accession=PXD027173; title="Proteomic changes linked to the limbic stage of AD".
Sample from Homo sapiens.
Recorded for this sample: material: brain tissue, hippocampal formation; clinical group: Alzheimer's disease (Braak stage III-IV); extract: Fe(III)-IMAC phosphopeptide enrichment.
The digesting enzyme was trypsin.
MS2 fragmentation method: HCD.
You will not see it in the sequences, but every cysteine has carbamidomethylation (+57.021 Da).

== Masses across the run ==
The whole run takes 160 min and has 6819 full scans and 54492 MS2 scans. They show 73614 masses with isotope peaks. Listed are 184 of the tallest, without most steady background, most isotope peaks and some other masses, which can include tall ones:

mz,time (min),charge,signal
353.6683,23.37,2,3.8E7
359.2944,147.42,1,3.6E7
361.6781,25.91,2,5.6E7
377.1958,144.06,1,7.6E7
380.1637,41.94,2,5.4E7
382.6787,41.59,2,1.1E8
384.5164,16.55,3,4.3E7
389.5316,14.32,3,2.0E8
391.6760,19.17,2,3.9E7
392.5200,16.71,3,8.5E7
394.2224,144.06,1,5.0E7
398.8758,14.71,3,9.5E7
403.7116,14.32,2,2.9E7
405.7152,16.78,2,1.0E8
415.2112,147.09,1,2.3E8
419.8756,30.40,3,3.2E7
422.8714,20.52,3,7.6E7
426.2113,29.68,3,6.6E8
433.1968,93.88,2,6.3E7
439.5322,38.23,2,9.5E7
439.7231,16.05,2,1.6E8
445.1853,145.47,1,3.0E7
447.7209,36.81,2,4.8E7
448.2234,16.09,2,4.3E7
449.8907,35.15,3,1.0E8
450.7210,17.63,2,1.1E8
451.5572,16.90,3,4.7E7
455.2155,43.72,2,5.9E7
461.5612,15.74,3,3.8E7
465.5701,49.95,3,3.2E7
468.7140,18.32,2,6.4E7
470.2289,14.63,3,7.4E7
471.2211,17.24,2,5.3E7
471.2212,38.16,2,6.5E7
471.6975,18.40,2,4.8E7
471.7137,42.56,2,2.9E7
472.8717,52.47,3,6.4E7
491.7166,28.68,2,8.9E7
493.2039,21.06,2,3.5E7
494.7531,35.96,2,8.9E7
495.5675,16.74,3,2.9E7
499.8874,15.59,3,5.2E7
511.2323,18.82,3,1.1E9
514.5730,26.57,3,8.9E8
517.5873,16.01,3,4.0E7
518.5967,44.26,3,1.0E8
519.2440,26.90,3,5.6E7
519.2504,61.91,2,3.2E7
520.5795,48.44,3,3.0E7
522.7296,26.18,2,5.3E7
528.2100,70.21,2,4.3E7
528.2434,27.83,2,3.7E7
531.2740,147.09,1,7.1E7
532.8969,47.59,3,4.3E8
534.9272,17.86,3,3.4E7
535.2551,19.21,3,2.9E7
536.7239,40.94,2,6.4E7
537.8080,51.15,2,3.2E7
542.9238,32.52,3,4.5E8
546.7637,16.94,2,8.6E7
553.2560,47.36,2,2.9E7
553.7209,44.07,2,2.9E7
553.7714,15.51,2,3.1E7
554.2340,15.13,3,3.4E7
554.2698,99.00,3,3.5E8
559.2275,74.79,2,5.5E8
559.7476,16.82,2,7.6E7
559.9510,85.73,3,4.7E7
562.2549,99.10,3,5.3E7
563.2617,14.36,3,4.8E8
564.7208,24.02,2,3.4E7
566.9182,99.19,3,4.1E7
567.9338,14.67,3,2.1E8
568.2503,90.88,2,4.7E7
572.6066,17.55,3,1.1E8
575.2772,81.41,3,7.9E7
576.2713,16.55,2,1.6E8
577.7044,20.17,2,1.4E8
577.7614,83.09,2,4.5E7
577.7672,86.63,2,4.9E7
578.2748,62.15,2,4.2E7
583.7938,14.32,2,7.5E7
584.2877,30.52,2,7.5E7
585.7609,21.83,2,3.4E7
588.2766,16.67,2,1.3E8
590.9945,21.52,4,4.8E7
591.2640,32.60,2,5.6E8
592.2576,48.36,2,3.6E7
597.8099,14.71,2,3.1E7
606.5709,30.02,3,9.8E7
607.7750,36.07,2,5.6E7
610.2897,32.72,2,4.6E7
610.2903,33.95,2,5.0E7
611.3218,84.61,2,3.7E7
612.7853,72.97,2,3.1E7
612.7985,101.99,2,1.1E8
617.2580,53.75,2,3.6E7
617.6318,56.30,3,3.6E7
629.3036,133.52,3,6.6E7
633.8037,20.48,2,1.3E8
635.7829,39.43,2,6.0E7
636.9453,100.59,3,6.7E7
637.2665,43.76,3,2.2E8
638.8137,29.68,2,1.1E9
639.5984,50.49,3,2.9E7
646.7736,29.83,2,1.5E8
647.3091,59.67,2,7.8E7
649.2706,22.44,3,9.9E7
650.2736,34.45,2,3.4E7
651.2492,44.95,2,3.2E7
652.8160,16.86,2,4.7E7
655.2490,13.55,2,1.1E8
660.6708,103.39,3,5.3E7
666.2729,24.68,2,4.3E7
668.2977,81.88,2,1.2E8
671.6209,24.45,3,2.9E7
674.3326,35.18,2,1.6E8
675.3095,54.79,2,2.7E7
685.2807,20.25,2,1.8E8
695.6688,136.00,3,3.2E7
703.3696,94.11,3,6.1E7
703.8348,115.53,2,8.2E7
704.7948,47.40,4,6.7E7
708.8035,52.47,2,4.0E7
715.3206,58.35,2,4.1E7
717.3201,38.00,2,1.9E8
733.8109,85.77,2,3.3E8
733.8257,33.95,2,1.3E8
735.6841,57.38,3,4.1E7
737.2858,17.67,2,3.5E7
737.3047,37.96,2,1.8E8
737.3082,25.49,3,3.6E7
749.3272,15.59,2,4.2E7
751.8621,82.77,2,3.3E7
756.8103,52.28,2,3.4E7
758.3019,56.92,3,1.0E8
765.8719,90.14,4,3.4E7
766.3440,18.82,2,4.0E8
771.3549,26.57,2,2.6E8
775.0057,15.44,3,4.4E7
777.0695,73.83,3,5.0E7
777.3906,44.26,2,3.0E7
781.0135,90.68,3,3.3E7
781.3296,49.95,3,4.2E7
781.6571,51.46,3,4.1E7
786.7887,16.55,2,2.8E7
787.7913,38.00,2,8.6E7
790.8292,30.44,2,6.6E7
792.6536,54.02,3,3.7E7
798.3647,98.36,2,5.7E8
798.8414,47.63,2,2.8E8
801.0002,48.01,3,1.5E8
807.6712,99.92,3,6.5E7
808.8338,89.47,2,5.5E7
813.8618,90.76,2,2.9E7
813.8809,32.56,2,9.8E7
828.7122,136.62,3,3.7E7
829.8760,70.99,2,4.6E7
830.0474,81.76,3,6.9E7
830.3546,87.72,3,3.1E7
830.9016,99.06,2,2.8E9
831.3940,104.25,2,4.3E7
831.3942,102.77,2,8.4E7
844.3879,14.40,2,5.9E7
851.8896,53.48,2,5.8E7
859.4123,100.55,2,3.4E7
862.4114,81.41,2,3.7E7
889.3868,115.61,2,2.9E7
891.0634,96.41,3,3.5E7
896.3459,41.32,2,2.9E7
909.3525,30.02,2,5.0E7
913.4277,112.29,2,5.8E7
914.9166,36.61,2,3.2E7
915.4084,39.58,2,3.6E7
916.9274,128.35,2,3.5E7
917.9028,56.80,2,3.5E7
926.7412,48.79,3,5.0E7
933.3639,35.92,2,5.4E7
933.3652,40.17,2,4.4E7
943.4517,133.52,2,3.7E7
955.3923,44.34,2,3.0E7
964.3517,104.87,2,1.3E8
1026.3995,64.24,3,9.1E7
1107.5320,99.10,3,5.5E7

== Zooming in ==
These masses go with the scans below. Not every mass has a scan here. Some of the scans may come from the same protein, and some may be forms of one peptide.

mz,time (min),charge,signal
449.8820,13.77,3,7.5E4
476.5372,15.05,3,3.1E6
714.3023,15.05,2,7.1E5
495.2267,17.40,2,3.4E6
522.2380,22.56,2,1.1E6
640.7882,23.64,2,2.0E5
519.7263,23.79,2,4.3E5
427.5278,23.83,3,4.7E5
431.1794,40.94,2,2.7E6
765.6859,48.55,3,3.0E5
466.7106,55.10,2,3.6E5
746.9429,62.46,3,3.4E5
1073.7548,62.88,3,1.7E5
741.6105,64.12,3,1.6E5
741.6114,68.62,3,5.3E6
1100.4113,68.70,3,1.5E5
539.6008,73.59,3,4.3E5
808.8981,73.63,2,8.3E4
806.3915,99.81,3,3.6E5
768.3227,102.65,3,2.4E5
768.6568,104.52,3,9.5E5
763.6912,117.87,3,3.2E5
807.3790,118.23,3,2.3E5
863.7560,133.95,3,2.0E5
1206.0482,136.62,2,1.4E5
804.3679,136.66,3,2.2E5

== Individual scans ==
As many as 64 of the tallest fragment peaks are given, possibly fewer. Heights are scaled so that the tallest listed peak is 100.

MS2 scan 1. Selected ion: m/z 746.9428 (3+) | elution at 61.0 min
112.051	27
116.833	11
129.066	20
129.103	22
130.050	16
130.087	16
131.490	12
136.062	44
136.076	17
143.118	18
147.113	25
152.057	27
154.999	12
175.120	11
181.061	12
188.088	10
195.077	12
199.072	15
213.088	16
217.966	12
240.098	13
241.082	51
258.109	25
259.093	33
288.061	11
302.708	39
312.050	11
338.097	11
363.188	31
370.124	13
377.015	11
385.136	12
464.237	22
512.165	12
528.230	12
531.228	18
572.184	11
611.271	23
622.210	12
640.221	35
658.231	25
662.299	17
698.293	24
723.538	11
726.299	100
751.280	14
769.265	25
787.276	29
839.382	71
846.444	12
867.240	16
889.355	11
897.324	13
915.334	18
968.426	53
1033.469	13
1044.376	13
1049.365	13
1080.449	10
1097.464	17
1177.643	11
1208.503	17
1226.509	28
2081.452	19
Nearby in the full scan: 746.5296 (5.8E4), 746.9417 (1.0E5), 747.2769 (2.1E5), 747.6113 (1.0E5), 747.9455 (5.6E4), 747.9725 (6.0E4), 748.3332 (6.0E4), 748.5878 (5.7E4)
Candidate: ES[Phospho]ESDQEQEEEIDM[Oxidation]TSEK
Certainty: about even
Close rivals: ESES[Phospho]DQEQEEEIDM[Oxidation]TSEK - about even
Interpreted peaks, assuming the first:
  726.299 y6
  839.382 y7
  968.426 y8
  363.188 y3
  787.276 b7-H3PO4
  1226.509 y10
  147.113 y1
  658.231 b6-H3PO4
  611.271 y5
  464.237 y4
  129.103 y1-H2O
  915.334 b8-H3PO4
  662.299 y6-CH4SO
  1208.503 y10-H2O
  1097.464 y9
  867.240 b7-H2O
  130.087 y1-NH3
  199.072 b2-H3PO4
  1044.376 b9-H3PO4
  1033.469 y9-CH4SO
  1080.449 y9-NH3

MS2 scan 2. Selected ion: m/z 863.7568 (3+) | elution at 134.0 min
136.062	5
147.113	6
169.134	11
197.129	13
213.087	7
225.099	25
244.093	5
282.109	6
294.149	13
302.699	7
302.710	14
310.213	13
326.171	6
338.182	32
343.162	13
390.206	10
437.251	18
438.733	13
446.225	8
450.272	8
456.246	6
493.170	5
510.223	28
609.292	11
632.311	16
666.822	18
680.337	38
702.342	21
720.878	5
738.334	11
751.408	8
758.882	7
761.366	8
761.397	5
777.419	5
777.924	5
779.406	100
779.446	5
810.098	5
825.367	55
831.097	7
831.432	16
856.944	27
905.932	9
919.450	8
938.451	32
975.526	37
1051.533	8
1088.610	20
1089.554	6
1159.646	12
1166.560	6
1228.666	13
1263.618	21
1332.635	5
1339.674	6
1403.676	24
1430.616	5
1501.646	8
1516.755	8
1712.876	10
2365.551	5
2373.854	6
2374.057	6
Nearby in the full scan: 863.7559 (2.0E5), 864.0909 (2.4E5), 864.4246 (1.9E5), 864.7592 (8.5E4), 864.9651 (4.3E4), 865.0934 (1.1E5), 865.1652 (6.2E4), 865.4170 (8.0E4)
Candidate: SHLVNEVPVLAS[Phospho]PDLLSEVSEM[Oxidation]K
Certainty: almost certain
Close rivals: nothing close
Interpreted peaks:
  779.406 b7
  825.367 y7
  680.337 b6
  975.526 b9
  938.451 y8
  338.182 b3
  510.223 y4
  856.944 y16-H3PO4++
  225.099 b2
  1403.676 y13-H3PO4
  1263.618 y11
  702.342 y13-H3PO4++
  1088.610 b10
  666.822 y12-H3PO4++
  437.251 b4
  831.432 precursor-H3PO4+++ 13C
  632.311 y11++
  343.162 VNE internal
  197.129 VP internal
  1228.666 b12-H3PO4
  438.733 b8++
  310.213 PVL internal
  294.149 y2
  1159.646 b11
  609.292 y5
  738.334 y6
  169.134 VP-CO internal
  390.206 b7++
  1712.876 y16-H3PO4
  905.932 y16++
  761.366 y7-CH4SO
  446.225 y4-CH4SO
  1516.755 y14-H3PO4
  1051.533 y9
  751.408 a7
  1501.646 y13
  758.882 y14-H3PO4++
  831.097 precursor-H3PO4+++
  213.087 PD internal
  326.171 EVP internal
  1166.560 y10
  456.246 LVNE internal
  147.113 y1
  777.924 b15-H3PO4++ 13C
  1430.616 y12
  1332.635 y12-H3PO4
  244.093 NE internal
  493.170 S[Phospho]PDL internal
  761.397 b7-H2O
  777.419 b15-H3PO4++
  720.878 b14-H3PO4++

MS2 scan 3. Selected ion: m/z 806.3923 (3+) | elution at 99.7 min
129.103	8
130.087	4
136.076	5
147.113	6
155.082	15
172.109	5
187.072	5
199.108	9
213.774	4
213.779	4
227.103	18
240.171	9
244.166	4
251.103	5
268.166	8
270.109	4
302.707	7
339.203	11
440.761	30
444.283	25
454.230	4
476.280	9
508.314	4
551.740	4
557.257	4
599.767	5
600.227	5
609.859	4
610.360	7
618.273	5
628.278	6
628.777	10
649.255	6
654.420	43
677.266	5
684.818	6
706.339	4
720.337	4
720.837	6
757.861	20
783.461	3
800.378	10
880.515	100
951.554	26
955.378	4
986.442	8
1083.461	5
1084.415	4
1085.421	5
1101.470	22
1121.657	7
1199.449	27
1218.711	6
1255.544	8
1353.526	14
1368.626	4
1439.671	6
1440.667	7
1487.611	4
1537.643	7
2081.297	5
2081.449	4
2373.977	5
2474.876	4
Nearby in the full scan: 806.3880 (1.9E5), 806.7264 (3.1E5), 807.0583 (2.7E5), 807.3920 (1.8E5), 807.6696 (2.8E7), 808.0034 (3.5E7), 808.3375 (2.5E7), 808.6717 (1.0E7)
Candidate: KGSSEES[Phospho]LGEDPGLAPEPLPTVK
Certainty: highly likely
Close rivals: nothing close
Interpreted peaks:
  880.515 y8
  654.420 y6
  440.761 y8++
  1199.449 b11
  951.554 y9
  444.283 y4
  1101.470 b11-H3PO4
  227.103 PE internal
  155.082 PG internal
  1353.526 b13
  339.203 PGLA internal
  800.378 precursor-H2O+++
  199.108 PT internal
  476.280 y9++
  1255.544 b13-H3PO4
  268.166 PGL internal
  129.103 y1-H2O
  986.442 b10-H3PO4
  1537.643 b15
  1440.667 b15-H3PO4 13C
  1121.657 y11
  1439.671 b15-H3PO4
  628.278 b13-H3PO4++
  147.113 y1
  720.837 b15-H3PO4++ 13C
  684.818 b14-H3PO4++
  1218.711 y12
  677.266 b13++
  599.767 b12-H3PO4++
  1085.421 b10 13C
  600.227 b11++
  618.273 b6
  187.072 GE internal
  609.859 y12++
  1368.626 b14-H3PO4
  508.314 PLPTV internal
  720.337 b15-H3PO4++
  1084.415 b10
  130.087 y1-NH3
  955.378 b9
  270.109 DPG internal
  783.461 y7

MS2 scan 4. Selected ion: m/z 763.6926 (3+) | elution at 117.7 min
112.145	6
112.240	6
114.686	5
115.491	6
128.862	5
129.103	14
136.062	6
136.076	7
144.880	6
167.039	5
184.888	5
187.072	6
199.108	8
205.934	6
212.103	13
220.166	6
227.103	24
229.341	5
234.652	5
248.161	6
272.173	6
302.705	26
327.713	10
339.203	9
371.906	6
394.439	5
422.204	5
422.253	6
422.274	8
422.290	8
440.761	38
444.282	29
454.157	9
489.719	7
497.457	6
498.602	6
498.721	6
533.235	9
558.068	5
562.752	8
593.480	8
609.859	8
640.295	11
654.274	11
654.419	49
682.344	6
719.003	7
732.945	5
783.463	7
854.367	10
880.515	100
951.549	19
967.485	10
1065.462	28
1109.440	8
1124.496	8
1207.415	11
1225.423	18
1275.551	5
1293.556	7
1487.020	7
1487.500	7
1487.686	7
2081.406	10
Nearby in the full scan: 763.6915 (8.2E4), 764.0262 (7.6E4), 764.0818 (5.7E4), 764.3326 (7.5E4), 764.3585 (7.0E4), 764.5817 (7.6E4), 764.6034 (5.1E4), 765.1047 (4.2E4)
Candidate: GSSEES[Phospho]LGEDPGLAPEPLPTVK
Certainty: about even
Close rivals: GSS[Phospho]EESLGEDPGLAPEPLPTVK - less likely; GS[Phospho]SEESLGEDPGLAPEPLPTVK - less likely
Interpreted peaks, assuming the first:
  880.515 y8
  654.419 y6
  440.761 y8++
  444.282 y4
  951.549 y9
  1225.423 b12
  129.103 y1-H2O
  1207.415 b12-H2O
  327.713 y6++
  339.203 PGLA internal
  609.859 y12++
  783.463 y7

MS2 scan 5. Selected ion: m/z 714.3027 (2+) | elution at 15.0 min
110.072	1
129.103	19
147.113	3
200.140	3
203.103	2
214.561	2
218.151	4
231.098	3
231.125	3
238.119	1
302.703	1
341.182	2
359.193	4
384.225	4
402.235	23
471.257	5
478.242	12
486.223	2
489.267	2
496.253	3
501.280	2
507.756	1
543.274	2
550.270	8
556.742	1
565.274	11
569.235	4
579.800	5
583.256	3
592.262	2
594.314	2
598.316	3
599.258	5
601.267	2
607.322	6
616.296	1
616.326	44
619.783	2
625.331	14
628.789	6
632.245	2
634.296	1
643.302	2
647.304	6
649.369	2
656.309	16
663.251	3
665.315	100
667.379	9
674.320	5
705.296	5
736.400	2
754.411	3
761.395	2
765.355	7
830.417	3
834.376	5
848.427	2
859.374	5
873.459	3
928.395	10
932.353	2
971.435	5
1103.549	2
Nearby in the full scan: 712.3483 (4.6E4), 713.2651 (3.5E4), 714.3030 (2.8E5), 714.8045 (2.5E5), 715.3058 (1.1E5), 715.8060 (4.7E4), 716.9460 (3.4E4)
Candidate: TEKHS[Phospho]PVS[Phospho]PSAK
Certainty: highly likely
Close rivals: nothing close
Interpreted peaks:
  665.315 precursor-H3PO4++
  402.235 y4
  129.103 y1-H2O
  478.242 b4-H2O
  565.274 b5-H3PO4
  928.395 b8-H3PO4
  667.379 y7-H3PO4
  550.270 y10-H3PO4++
  765.355 y7
  471.257 y5-H3PO4
  834.376 y8-H3PO4
  705.296 precursor-H2O++
  971.435 y9-H3PO4
  599.258 y10++
  859.374 b7
  569.235 y5
  218.151 y2
  384.225 y4-H2O
  359.193 b3
  496.253 b4
  663.251 b5
  147.113 y1
  200.140 y2-H2O
  231.098 b2
  592.262 b11-H3PO4++
  632.245 b11-H2O++
  761.395 b7-H3PO4
  932.353 y8
  341.182 b3-H2O
  203.103 a2
  486.223 y9-H3PO4++
  110.072 H immonium
  556.742 b10-H3PO4++

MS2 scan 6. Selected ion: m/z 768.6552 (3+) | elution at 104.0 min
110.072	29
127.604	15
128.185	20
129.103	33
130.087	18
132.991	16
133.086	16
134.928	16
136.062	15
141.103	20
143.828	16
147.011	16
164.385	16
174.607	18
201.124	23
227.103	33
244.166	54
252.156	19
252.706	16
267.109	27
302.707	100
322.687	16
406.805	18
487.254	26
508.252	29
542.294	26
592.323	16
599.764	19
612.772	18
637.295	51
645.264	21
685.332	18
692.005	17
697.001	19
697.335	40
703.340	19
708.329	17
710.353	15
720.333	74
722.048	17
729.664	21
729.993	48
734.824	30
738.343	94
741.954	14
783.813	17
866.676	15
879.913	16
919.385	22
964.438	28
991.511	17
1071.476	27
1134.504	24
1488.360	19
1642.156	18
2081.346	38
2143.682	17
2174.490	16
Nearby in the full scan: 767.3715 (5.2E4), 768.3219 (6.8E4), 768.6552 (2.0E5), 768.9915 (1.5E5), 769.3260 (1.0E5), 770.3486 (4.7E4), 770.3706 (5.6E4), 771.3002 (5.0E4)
Candidate: HEGLAETPETS[Phospho]PESLSFS[Phospho]PK isolated at M+1
Certainty: about even
Close rivals: HEGLAETPETS[Phospho]PESLS[Phospho]FSPK isolated at M+1 - less likely; HEGLAETPET[Phospho]SPESLSFS[Phospho]PK isolated at M+1 - less likely; HEGLAETPET[Phospho]SPESLS[Phospho]FSPK isolated at M+1 - less likely
Interpreted peaks, assuming the first:
  738.343 b7
  720.333 b7-H2O
  244.166 y2
  637.295 b6
  129.103 y1-H2O
  508.252 b5
  110.072 H immonium
  964.438 b9
  1071.476 y9
  267.109 b2
  487.254 y9-H3PO4++
  1134.504 b11-H3PO4
  645.264 y5
  130.087 y1-NH3
  710.353 a7

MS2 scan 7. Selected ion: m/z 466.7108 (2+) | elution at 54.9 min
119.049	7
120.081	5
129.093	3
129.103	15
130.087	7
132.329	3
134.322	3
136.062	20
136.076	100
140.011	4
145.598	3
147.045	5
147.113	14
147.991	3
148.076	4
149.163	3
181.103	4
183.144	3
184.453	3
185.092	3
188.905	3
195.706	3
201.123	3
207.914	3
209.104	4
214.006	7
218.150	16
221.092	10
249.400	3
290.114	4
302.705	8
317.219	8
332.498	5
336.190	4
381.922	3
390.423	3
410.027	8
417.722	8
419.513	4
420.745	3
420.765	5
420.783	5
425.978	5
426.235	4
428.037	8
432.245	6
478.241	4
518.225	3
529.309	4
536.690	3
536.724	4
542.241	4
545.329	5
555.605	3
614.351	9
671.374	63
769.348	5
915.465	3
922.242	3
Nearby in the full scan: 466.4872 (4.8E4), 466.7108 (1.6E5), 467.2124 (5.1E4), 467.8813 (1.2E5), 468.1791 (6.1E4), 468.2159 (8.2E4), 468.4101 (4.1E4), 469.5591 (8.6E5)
Candidate: YGS[Phospho]LDVAK
Certainty: almost certain
Close rivals: nothing close
Interpreted peaks:
  136.076 Y immonium
  671.374 y7-H3PO4
  218.150 y2
  129.103 y1-H2O
  147.113 y1
  221.092 b2
  614.351 y6-H3PO4
  317.219 y3
  417.722 precursor-H3PO4++
  130.087 y1-NH3
  432.245 y4
  545.329 y5
  769.348 y7
  336.190 y7-H3PO4++
  290.114 b3-H3PO4
  518.225 b5-H3PO4
  201.123 y2-NH3

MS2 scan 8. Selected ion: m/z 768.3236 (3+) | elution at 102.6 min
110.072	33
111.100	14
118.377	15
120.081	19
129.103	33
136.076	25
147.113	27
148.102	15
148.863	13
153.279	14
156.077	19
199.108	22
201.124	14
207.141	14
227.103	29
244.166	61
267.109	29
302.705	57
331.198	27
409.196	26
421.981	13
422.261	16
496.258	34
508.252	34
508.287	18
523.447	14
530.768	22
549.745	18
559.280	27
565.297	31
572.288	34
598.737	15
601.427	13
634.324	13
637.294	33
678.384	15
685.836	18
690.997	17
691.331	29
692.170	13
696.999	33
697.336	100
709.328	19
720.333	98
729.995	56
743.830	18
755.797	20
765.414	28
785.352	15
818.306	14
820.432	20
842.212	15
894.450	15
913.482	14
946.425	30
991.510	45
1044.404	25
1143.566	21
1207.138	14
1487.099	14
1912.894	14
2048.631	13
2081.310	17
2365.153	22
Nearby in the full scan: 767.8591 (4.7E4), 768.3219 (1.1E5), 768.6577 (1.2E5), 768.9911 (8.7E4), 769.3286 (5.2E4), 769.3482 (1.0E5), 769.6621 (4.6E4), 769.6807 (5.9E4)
Candidate: HEGLAET[Phospho]PETS[Phospho]PESLSFSPK
Certainty: almost certain
Close rivals: nothing close
Interpreted peaks:
  720.333 b7-H3PO4
  244.166 y2
  991.510 y9
  496.258 y9++
  508.252 b5
  129.103 y1-H2O
  110.072 H immonium
  637.294 b6
  565.297 y5
  946.425 b9-H3PO4
  267.109 b2
  227.103 PE internal
  765.414 y7
  147.113 y1
  331.198 y3
  409.196 b8-H3PO4++
  1044.404 b9
  199.108 PE-CO internal
  530.768 y10-H3PO4++
  120.081 F immonium
  678.384 y6
  894.450 y8
  818.306 b7
  201.124 SL internal

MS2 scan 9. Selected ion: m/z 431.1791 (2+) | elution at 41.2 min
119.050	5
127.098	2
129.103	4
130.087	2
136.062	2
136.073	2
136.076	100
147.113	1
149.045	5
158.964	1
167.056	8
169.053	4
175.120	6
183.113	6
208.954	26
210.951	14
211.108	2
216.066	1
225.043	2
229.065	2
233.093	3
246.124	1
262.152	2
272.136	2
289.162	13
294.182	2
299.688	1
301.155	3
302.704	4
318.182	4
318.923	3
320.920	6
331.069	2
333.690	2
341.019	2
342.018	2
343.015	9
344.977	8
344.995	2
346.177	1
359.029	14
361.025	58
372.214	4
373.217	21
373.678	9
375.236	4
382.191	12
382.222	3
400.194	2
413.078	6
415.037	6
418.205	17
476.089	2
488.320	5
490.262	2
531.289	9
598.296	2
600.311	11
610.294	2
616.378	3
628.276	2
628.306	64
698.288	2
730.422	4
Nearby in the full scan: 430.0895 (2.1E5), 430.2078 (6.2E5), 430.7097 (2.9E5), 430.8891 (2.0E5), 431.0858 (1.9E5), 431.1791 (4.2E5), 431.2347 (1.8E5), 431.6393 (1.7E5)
Candidate: YS[Phospho]LEGGR
Certainty: almost certain
Close rivals: nothing close
Interpreted peaks:
  136.076 Y immonium
  418.205 y4
  289.162 y3
  382.191 precursor-H3PO4++
  600.311 y6-H3PO4
  531.289 y5
  175.120 y1
  233.093 b2-H3PO4
  400.194 y4-H2O
  331.069 b2
  698.288 y6
  272.136 y3-NH3
  346.177 b3-H3PO4

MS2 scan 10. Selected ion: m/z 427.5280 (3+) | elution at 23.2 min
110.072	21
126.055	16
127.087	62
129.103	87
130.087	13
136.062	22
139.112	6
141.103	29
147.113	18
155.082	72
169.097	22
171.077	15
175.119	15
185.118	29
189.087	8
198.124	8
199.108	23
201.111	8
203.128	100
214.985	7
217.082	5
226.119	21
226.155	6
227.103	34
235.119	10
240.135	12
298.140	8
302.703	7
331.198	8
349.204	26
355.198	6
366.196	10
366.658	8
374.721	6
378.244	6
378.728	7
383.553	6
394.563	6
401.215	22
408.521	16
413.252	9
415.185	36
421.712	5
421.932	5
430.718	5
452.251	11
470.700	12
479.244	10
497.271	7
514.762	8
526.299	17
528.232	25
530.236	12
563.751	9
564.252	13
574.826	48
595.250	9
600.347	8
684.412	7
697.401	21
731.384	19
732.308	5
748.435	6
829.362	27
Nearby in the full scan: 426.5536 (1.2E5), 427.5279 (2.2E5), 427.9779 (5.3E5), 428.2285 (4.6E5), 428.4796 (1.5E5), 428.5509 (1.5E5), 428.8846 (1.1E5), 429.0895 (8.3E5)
Candidate: GPAPEPHS[Phospho]PPSK
Certainty: highly likely
Close rivals: nothing close
Interpreted peaks:
  129.103 y1-H2O
  155.082 b2
  127.087 a2
  415.185 y7++
  829.362 y7
  528.232 y9++
  110.072 H immonium
  226.119 b3
  731.384 y7-H3PO4
  147.113 y1
  408.521 y11+++
  130.087 y1-NH3
  470.700 y8-H2O++
  366.196 y7-H3PO4++
  479.244 y9-H3PO4++
  595.250 y5
  563.751 y10++
  331.198 y3
  514.762 y10-H3PO4++
  366.658 y6++
  298.140 APE internal
  198.124 a3
  497.271 y5-H3PO4
  732.308 y6
  430.718 y8-H3PO4++

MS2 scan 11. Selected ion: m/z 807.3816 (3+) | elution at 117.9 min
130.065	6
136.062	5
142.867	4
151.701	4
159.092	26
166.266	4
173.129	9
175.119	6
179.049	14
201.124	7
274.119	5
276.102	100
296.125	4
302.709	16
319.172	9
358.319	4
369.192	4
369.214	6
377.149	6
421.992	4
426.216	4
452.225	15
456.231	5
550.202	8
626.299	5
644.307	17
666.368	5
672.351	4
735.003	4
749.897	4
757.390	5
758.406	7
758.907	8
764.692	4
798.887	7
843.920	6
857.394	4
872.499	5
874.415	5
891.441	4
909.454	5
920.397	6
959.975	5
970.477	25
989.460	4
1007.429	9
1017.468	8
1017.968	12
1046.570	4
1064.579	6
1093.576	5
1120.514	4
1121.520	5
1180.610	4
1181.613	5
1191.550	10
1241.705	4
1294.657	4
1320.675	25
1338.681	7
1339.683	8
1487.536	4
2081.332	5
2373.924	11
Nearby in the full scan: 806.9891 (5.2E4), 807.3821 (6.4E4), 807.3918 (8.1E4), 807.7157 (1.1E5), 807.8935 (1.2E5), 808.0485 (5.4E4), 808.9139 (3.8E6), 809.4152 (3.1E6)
Candidate: LSWGTENLDNVALSSS[Phospho]PIHSGR
Certainty: more likely than not
Close rivals: LSWGTENLDNVALSS[Phospho]SPIHSGR - less likely
Interpreted peaks, assuming the first:
  159.092 W immonium
  1017.968 y19++ 13C
  1191.550 y11
  1007.429 y9
  173.129 a2
  319.172 y3
  1017.468 y19++
  201.124 b2
  920.397 y8
  175.119 y1
  666.368 y6
  909.454 y9-H3PO4
  1121.520 y10 13C
  1093.576 y11-H3PO4
  456.231 y4
  369.192 b3-H2O
  426.216 b4-H2O
  1120.514 y10

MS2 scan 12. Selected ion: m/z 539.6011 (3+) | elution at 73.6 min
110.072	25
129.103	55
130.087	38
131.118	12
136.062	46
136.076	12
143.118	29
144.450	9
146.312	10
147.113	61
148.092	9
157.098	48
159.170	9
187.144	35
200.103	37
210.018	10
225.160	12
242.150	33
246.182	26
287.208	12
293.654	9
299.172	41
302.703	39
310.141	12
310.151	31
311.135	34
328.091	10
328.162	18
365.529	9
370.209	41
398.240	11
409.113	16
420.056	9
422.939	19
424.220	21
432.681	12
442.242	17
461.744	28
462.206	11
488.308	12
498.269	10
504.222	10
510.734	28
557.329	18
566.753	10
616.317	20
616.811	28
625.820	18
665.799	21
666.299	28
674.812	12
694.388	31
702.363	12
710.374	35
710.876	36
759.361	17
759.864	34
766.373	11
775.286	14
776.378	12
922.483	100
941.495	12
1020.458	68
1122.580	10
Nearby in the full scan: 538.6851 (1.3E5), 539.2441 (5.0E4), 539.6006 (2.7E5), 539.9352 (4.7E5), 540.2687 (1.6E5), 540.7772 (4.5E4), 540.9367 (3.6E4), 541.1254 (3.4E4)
Candidate: VGLQAQPMHS[Phospho]ELVK
Certainty: almost certain
Close rivals: nothing close
Interpreted peaks:
  922.483 y8-H3PO4
  1020.458 y8
  147.113 y1
  129.103 a2
  157.098 b2
  299.172 GLQ internal
  370.209 GLQA internal
  130.087 y1-NH3
  200.103 QA internal
  710.876 y13-H3PO4++ 13C
  710.374 y13-H3PO4++
  242.150 LQ internal
  694.388 b7
  461.744 y8-H3PO4++
  666.299 y11-NH3++ 13C
  510.734 y8++
  246.182 y2
  110.072 H immonium
  665.799 y11-NH3++
  557.329 y5-H3PO4
  328.162 QAQ internal
  759.361 y13++
  775.286 PMHS[Phospho]EL internal
  488.308 y4
  462.206 y7++
  398.240 b4

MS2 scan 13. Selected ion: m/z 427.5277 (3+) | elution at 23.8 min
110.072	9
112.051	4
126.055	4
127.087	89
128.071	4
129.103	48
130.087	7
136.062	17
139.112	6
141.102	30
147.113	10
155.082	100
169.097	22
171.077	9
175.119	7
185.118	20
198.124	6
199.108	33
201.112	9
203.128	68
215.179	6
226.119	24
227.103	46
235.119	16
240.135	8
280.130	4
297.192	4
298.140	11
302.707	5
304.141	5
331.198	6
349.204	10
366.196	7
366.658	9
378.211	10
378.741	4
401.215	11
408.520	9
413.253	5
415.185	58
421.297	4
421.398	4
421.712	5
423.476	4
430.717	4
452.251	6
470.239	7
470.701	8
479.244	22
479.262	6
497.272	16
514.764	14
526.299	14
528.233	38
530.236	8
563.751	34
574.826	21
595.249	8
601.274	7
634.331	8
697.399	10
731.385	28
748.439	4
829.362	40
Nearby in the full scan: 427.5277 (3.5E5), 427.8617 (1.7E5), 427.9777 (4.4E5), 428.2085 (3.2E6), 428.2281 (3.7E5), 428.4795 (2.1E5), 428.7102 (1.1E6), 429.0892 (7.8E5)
The same precursor as scan 10. The peaks in common include scan 10's y3, y5, y6++, y7, y7++, y9++, y10++ and y11+++.
Candidate: GPAPEPHS[Phospho]PPSK
Certainty: highly likely
Close rivals: nothing close
Interpreted peaks:
  155.082 b2
  127.087 a2
  415.185 y7++
  129.103 y1-H2O
  227.103 PE internal
  829.362 y7
  528.233 y9++
  563.751 y10++
  199.108 PE-CO internal
  141.102 PA-CO internal
  731.385 y7-H3PO4
  226.119 b3
  169.097 PA internal
  479.244 y9-H3PO4++
  497.272 y5-H3PO4
  235.119 PH internal
  514.764 y10-H3PO4++
  298.140 APE internal
  147.113 y1
  366.658 y6++
  110.072 H immonium
  408.520 y11+++
  634.331 y6-H3PO4
  470.701 y8-H2O++
  595.249 y5
  366.196 y7-H3PO4++
  130.087 y1-NH3
  331.198 y3
  198.124 a3
  280.130 APE-H2O internal
  430.717 y8-H3PO4++

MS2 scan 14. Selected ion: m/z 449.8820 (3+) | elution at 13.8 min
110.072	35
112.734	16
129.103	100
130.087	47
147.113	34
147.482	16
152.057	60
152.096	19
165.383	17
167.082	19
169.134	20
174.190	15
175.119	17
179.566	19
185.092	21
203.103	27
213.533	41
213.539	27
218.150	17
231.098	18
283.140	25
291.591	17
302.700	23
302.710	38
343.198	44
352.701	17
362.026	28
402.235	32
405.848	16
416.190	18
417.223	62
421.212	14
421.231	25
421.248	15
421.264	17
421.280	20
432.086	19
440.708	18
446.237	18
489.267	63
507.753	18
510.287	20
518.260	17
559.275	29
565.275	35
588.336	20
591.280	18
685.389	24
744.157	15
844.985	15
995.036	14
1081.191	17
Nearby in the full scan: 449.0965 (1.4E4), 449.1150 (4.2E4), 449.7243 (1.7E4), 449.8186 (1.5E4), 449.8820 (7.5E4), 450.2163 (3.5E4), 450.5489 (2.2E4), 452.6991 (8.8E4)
Against scan 5, the neutral mass is about 79.97 Da lighter. Recurring here: that scan's b2, y1, y2 and y4. Moved by the same mass, divided by the ion's charge: scan 5's y5 to 489.267, y7 to 685.389, y10++ to 559.275.
Candidate: TEKHS[Phospho]PVSPSAK
Certainty: almost certain
Close rivals: nothing close
Interpreted peaks:
  129.103 y1-H2O
  489.267 y5
  417.223 precursor-H3PO4+++
  130.087 y1-NH3
  343.198 y7++
  110.072 H immonium
  565.275 b5-H3PO4
  147.113 y1
  402.235 y4
  559.275 y10++
  203.103 a2
  283.140 b5-H3PO4++
  685.389 y7
  185.092 SP internal
  510.287 y10-H3PO4++
  588.336 y6
  167.082 SP-H2O internal
  231.098 b2
  446.237 y9-H3PO4++
  218.150 y2

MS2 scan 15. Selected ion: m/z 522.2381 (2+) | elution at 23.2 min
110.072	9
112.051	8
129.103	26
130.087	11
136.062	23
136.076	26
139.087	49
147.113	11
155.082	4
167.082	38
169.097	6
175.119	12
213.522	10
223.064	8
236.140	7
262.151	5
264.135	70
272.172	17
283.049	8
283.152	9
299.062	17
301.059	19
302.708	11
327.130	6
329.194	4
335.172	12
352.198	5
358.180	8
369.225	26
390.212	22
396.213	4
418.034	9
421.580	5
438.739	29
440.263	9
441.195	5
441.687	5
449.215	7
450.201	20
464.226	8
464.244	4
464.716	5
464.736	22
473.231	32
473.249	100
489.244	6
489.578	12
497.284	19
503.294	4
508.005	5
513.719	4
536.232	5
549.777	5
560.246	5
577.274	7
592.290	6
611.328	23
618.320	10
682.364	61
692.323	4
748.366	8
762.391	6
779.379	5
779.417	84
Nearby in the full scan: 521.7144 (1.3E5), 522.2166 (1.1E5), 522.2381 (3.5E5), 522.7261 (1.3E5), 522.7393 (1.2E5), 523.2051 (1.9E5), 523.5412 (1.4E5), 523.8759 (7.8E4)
Candidate: S[Phospho]PPANGAPPR
Certainty: almost certain
Close rivals: nothing close
Interpreted peaks:
  473.249 precursor-H3PO4++
  779.417 y8
  264.135 b3-H3PO4
  682.364 y7
  167.082 b2-H3PO4
  438.739 y9++
  369.225 y3
  611.328 y6
  390.212 y8++
  497.284 y5
  272.172 y2
  175.119 y1
  335.172 b4-H3PO4
  440.263 y4
  449.215 b5-H3PO4
  577.274 b7-H3PO4
  169.097 PA internal
  762.391 y8-NH3
  352.198 y3-NH3

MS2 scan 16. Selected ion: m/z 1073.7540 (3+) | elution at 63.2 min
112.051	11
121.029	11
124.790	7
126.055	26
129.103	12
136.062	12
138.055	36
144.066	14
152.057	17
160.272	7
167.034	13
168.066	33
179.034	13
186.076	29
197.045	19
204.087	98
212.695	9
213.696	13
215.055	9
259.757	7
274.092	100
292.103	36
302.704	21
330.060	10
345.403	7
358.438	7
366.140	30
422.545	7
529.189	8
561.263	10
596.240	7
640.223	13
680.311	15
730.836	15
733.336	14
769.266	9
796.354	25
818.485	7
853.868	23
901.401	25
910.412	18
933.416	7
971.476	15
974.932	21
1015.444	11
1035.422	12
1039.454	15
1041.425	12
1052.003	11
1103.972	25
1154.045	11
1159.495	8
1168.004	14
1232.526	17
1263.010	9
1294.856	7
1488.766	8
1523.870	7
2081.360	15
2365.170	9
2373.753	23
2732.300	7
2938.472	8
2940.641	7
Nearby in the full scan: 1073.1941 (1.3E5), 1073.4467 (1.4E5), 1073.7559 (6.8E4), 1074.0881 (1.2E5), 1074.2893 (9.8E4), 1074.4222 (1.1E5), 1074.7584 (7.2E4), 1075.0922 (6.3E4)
Candidate: ESES[Phospho]DQEQEEEIDMTSEKNPQDEQER
Certainty: about even
Close rivals: ES[Phospho]ESDQEQEEEIDMTSEKNPQDEQER - about even
Interpreted peaks, assuming the first:
  796.354 y13++
  901.401 y7
  1103.972 y18++
  853.868 y14++
  974.932 y16++
  910.412 y15++
  1232.526 y20++
  730.836 y12++
  680.311 y11++
  1039.454 y17++
  1168.004 y19++
  1015.444 y8
  561.263 y4
  1159.495 y19-NH3++

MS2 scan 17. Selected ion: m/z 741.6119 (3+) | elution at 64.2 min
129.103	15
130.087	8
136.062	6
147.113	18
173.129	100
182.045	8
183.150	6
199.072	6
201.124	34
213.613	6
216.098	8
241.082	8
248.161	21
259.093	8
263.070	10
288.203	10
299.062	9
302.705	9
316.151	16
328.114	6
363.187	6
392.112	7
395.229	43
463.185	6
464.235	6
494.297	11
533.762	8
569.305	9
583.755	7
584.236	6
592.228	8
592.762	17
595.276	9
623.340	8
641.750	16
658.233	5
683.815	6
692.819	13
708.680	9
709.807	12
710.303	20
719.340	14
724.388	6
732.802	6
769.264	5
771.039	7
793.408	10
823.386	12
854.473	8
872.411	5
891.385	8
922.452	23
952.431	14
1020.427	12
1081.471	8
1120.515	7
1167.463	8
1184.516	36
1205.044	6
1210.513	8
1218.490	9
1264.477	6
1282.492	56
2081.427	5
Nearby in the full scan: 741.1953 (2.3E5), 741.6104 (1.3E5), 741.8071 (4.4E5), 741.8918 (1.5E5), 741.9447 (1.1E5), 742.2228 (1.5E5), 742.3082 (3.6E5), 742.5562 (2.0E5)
Candidate: ES[Phospho]ESDQEQEEEIDMTSEK
Certainty: about even
Close rivals: ESES[Phospho]DQEQEEEIDMTSEK - less likely
Interpreted peaks, assuming the first:
  710.303 y6
  147.113 y1
  129.103 y1-H2O
  952.431 y8
  823.386 y7
  595.276 y5
  1081.471 y9
  130.087 y1-NH3
  1210.513 y10
  199.072 b2-H3PO4
  464.235 y4
  363.187 y3
  328.114 b3-H3PO4
  658.233 b6-H3PO4

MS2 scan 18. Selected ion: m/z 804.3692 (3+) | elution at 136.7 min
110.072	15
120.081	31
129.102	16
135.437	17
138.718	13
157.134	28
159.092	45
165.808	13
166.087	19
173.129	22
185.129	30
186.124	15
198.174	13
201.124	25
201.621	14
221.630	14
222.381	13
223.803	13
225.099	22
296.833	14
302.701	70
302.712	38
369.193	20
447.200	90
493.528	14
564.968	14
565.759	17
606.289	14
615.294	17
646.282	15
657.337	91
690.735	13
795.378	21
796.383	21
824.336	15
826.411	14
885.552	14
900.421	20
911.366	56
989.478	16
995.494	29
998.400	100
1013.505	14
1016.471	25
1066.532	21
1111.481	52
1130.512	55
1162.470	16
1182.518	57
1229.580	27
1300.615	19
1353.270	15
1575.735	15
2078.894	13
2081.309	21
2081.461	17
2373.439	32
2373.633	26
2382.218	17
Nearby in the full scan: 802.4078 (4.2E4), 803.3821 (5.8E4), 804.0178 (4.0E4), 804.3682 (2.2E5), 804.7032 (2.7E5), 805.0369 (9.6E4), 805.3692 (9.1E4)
Candidate: LSWGTENLDNVALSSS[Phospho]PIHSGF
Certainty: almost certain
Close rivals: nothing close
Interpreted peaks:
  998.400 y9
  657.337 y6
  447.200 y4
  1182.518 y11
  911.366 y8
  1130.512 b10
  1111.481 y10
  159.092 W immonium
  120.081 F immonium
  185.129 AL internal
  157.134 AL-CO internal
  1229.580 b11
  201.124 b2
  1016.471 b9
  225.099 HS internal
  173.129 a2
  369.193 b3-H2O
  900.421 y9-H3PO4
  1300.615 b12
  166.087 y1
  110.072 H immonium
  824.336 y7
  1013.505 y10-H3PO4

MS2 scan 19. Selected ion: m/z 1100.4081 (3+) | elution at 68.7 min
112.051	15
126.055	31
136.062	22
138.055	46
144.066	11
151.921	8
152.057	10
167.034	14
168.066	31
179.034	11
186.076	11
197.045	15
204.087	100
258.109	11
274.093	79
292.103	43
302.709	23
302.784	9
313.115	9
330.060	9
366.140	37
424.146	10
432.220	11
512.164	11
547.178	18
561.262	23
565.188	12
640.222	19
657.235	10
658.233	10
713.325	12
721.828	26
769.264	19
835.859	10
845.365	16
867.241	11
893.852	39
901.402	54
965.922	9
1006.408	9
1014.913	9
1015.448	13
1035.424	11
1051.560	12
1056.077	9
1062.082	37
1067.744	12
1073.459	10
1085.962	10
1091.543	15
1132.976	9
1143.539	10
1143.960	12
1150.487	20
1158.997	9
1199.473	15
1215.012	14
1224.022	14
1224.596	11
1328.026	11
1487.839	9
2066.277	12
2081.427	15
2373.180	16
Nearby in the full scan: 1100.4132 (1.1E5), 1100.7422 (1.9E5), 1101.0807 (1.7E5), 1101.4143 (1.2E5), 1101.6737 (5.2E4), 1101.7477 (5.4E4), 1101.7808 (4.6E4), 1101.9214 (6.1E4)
Candidate: ESES[Phospho]DQEQEEEIDMTS[Phospho]EKNPQDEQER
Certainty: less likely
Close rivals: ES[Phospho]ESDQEQEEEIDMTS[Phospho]EKNPQDEQER - less likely; ESES[Phospho]DQEQEEEIDMT[Phospho]SEKNPQDEQER - less likely; ES[Phospho]ESDQEQEEEIDMT[Phospho]SEKNPQDEQER - less likely
Interpreted peaks, assuming the first:
  901.402 y7
  893.852 y14++
  721.828 y12-H3PO4++
  561.262 y4
  1015.448 y8
  1143.960 y18++
  1067.744 precursor-H3PO4+++
  1328.026 y21-NH3++
  867.241 b7-H2O
  432.220 y3
  658.233 b6-H3PO4
  1143.539 y9
  1006.408 y16-NH3++
  1014.913 y16++
  965.922 y16-H3PO4++
  1158.997 y19-H3PO4++

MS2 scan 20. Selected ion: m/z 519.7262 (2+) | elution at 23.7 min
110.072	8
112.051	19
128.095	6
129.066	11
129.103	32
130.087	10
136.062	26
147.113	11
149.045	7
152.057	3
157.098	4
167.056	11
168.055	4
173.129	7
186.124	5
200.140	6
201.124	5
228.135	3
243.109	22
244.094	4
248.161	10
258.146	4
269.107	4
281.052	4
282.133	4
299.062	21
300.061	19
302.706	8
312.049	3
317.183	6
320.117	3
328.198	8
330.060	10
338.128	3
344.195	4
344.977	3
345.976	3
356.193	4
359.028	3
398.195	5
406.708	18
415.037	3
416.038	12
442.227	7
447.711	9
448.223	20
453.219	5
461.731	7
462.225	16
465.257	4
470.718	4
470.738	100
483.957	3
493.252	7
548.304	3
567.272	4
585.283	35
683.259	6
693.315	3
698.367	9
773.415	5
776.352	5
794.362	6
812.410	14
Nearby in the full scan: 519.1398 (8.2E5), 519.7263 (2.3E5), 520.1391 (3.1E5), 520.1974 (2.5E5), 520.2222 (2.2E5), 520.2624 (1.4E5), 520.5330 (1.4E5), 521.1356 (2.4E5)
Candidate: GANIHMS[Phospho]TK
Certainty: almost certain
Close rivals: nothing close
Interpreted peaks:
  470.738 precursor-H3PO4++
  585.283 y5-H3PO4
  129.103 y1-H2O
  243.109 b3
  448.223 y4-H3PO4
  406.708 y7-H3PO4++
  812.410 y7-H3PO4
  129.066 b2
  147.113 y1
  248.161 y2
  130.087 y1-NH3
  698.367 y6-H3PO4
  328.198 a4
  110.072 H immonium
  442.227 y8-H3PO4++
  493.252 b5
  683.259 y5
  200.140 NI-CO internal
  794.362 b8-H3PO4
  317.183 y3-H3PO4
  356.193 b4
  269.107 HM internal
  465.257 a5
  693.315 b7-H3PO4
  228.135 NI internal

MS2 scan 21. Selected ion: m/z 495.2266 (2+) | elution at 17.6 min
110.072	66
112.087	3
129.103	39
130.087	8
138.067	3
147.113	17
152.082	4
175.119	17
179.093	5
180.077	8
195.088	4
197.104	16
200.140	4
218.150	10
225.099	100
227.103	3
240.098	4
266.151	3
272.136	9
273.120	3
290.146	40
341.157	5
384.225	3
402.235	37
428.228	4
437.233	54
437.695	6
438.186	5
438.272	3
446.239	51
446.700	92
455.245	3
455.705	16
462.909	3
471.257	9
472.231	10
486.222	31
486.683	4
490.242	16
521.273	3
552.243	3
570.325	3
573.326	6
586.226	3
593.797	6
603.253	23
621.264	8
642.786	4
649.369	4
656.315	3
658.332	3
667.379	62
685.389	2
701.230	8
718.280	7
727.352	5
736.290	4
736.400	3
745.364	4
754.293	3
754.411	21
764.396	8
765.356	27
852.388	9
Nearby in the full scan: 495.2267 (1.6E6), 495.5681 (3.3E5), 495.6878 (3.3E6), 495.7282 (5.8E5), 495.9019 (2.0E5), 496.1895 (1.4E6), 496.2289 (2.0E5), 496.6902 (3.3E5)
Against scan 14, this peptide measures about 358.19 Da lighter. Shared peaks include that scan's y1, y2 and y4.
Candidate: HSPVS[Phospho]PSAK
Certainty: almost certain
Close rivals: nothing close
Interpreted peaks:
  225.099 b2
  110.072 H immonium
  667.379 y7-H3PO4
  446.239 precursor-H3PO4++
  129.103 y1-H2O
  402.235 y4
  486.222 precursor-H2O++
  765.356 y7
  754.411 y8-H3PO4
  147.113 y1
  490.242 b5-H3PO4
  197.104 a2
  218.150 y2
  471.257 y5-H3PO4
  852.388 y8
  130.087 y1-NH3
  745.364 b8-H3PO4
  200.140 y2-H2O
  384.225 y4-H2O
  570.325 y6-H3PO4
  754.293 b7-H2O

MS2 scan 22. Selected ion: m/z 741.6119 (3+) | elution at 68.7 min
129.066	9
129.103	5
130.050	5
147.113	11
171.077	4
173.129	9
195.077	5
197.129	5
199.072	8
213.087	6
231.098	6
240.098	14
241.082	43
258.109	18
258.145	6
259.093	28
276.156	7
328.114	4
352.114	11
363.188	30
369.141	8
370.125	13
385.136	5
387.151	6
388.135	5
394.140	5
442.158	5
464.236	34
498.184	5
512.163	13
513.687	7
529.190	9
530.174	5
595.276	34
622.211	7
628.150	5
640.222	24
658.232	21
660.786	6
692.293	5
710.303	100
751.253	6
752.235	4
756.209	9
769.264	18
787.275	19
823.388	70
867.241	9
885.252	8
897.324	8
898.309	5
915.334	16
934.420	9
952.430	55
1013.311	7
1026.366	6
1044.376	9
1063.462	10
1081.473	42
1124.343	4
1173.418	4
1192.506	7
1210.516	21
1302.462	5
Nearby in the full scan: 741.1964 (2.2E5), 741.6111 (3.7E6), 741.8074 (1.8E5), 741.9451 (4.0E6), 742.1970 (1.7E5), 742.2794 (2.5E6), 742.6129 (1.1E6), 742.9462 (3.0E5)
Candidate: ES[Phospho]ESDQEQEEEIDMTSEK
Certainty: about even
Close rivals: ESES[Phospho]DQEQEEEIDMTSEK - about even
Interpreted peaks, assuming the first:
  710.303 y6
  823.388 y7
  952.430 y8
  241.082 EE-H2O internal
  1081.473 y9
  595.276 y5
  464.236 y4
  363.188 y3
  259.093 EE internal
  1210.516 y10
  658.232 b6-H3PO4
  787.275 b7-H3PO4
  258.109 QE internal
  915.334 b8-H3PO4
  240.098 QE-H2O internal
  370.125 EEE-H2O internal
  147.113 y1
  1063.462 y9-H2O
  1044.376 b9-H3PO4
  867.241 b7-H2O
  934.420 y8-H2O
  756.209 b6
  199.072 b2-H3PO4
  885.252 b7
  369.141 EQE-H2O internal
  1192.506 y10-H2O
  276.156 y2
  1013.311 b8
  387.151 EQE internal
  258.145 y2-H2O
  660.786 y11-H2O++
  231.098 EE-CO internal
  692.293 y6-H2O
  530.174 b5-H3PO4
  129.103 y1-H2O
  628.150 b5
  388.135 EEE internal
  1302.462 b11-H3PO4
  1124.343 b9-H2O
  328.114 b3-H3PO4
  1173.418 b10-H3PO4

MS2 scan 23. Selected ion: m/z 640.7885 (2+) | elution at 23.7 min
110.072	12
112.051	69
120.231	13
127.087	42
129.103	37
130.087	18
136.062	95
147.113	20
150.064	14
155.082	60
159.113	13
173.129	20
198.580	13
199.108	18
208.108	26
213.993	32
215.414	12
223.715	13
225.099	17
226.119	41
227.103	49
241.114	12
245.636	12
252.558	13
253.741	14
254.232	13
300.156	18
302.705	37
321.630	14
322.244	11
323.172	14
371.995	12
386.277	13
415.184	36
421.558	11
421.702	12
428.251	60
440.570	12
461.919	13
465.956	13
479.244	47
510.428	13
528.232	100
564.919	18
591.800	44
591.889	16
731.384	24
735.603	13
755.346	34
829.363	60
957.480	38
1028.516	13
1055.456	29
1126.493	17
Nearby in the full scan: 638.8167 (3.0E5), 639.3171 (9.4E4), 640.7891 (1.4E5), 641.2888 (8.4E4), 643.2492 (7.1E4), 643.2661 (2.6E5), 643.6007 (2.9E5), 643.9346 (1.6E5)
The same neutral mass as scan 10, in a different charge state. Shared peaks include that scan's b2, b3, y1, y7, y7++ and y9++.
Candidate: GPAPEPHS[Phospho]PPSK
Certainty: almost certain
Close rivals: nothing close
Interpreted peaks:
  528.232 y9++
  155.082 b2
  428.251 y4
  829.363 y7
  227.103 PE internal
  479.244 y9-H3PO4++
  591.800 precursor-H3PO4++
  127.087 a2
  226.119 b3
  957.480 y9-H3PO4
  129.103 y1-H2O
  415.184 y7++
  755.346 b8-H3PO4
  1055.456 y9
  208.108 b3-H2O
  731.384 y7-H3PO4
  147.113 y1
  130.087 y1-NH3
  199.108 PE-CO internal
  1126.493 y10
  323.172 b4
  1028.516 y10-H3PO4
  110.072 H immonium

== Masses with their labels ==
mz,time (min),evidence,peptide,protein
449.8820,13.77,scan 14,TEKHS[Phospho]PVSPSAK,ANK2
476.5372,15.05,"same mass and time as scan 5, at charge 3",TEKHS[Phospho]PVS[Phospho]PSAK,ANK2
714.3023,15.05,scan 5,TEKHS[Phospho]PVS[Phospho]PSAK,ANK2
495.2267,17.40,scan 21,HSPVS[Phospho]PSAK,ANK2
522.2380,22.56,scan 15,S[Phospho]PPANGAPPR,PRRT2
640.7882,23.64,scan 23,GPAPEPHS[Phospho]PPSK,PRRT2
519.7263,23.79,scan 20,GANIHMS[Phospho]TK,ANK2
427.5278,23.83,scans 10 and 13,GPAPEPHS[Phospho]PPSK,PRRT2
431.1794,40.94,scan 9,YS[Phospho]LEGGR,ANK2
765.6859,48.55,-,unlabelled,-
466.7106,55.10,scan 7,YGS[Phospho]LDVAK,ANK2
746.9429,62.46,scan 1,ES[Phospho]ESDQEQEEEIDM[Oxidation]TSEK (site uncertain),ANK2
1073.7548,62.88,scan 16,ESES[Phospho]DQEQEEEIDMTSEKNPQDEQER (site uncertain),a variant or close relative of ANK2
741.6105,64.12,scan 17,ES[Phospho]ESDQEQEEEIDMTSEK (site uncertain),ANK2
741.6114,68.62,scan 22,ES[Phospho]ESDQEQEEEIDMTSEK (site uncertain),ANK2
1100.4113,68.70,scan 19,ESES[Phospho]DQEQEEEIDMTS[Phospho]EKNPQDEQER (site uncertain),a variant or close relative of ANK2
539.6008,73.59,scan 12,VGLQAQPMHS[Phospho]ELVK,ANK2
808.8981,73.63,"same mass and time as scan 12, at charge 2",VGLQAQPMHS[Phospho]ELVK,ANK2
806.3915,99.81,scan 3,KGSSEES[Phospho]LGEDPGLAPEPLPTVK,ANK2
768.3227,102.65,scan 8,HEGLAET[Phospho]PETS[Phospho]PESLSFSPK,ANK2
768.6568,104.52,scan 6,HEGLAETPETS[Phospho]PESLSFS[Phospho]PK isolated at M+1 (site uncertain),ANK2
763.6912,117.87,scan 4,GSSEES[Phospho]LGEDPGLAPEPLPTVK (site uncertain),ANK2
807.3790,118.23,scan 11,LSWGTENLDNVALSSS[Phospho]PIHSGR (site uncertain),a variant or close relative of ANK2
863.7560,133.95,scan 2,SHLVNEVPVLAS[Phospho]PDLLSEVSEM[Oxidation]K,ANK2
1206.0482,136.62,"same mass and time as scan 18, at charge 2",LSWGTENLDNVALSSS[Phospho]PIHSGF,ANK2
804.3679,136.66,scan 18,LSWGTENLDNVALSSS[Phospho]PIHSGF,ANK2

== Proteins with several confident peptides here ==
- Scans 1, 2, 3, 4, 5, 6, 7, 8, 9, 11, 12, 14, 16, 17, 18, 19, 20, 21 and 22: 14 peptides of Ankyrin-2 (ANK2, Q01484) or of its close relatives.
- Scans 10, 13, 15 and 23: 2 peptides of Proline-rich transmembrane protein 2 (PRRT2, Q7Z6L0). These scans cover residues 195-206 and 208-217 of its 340 residues.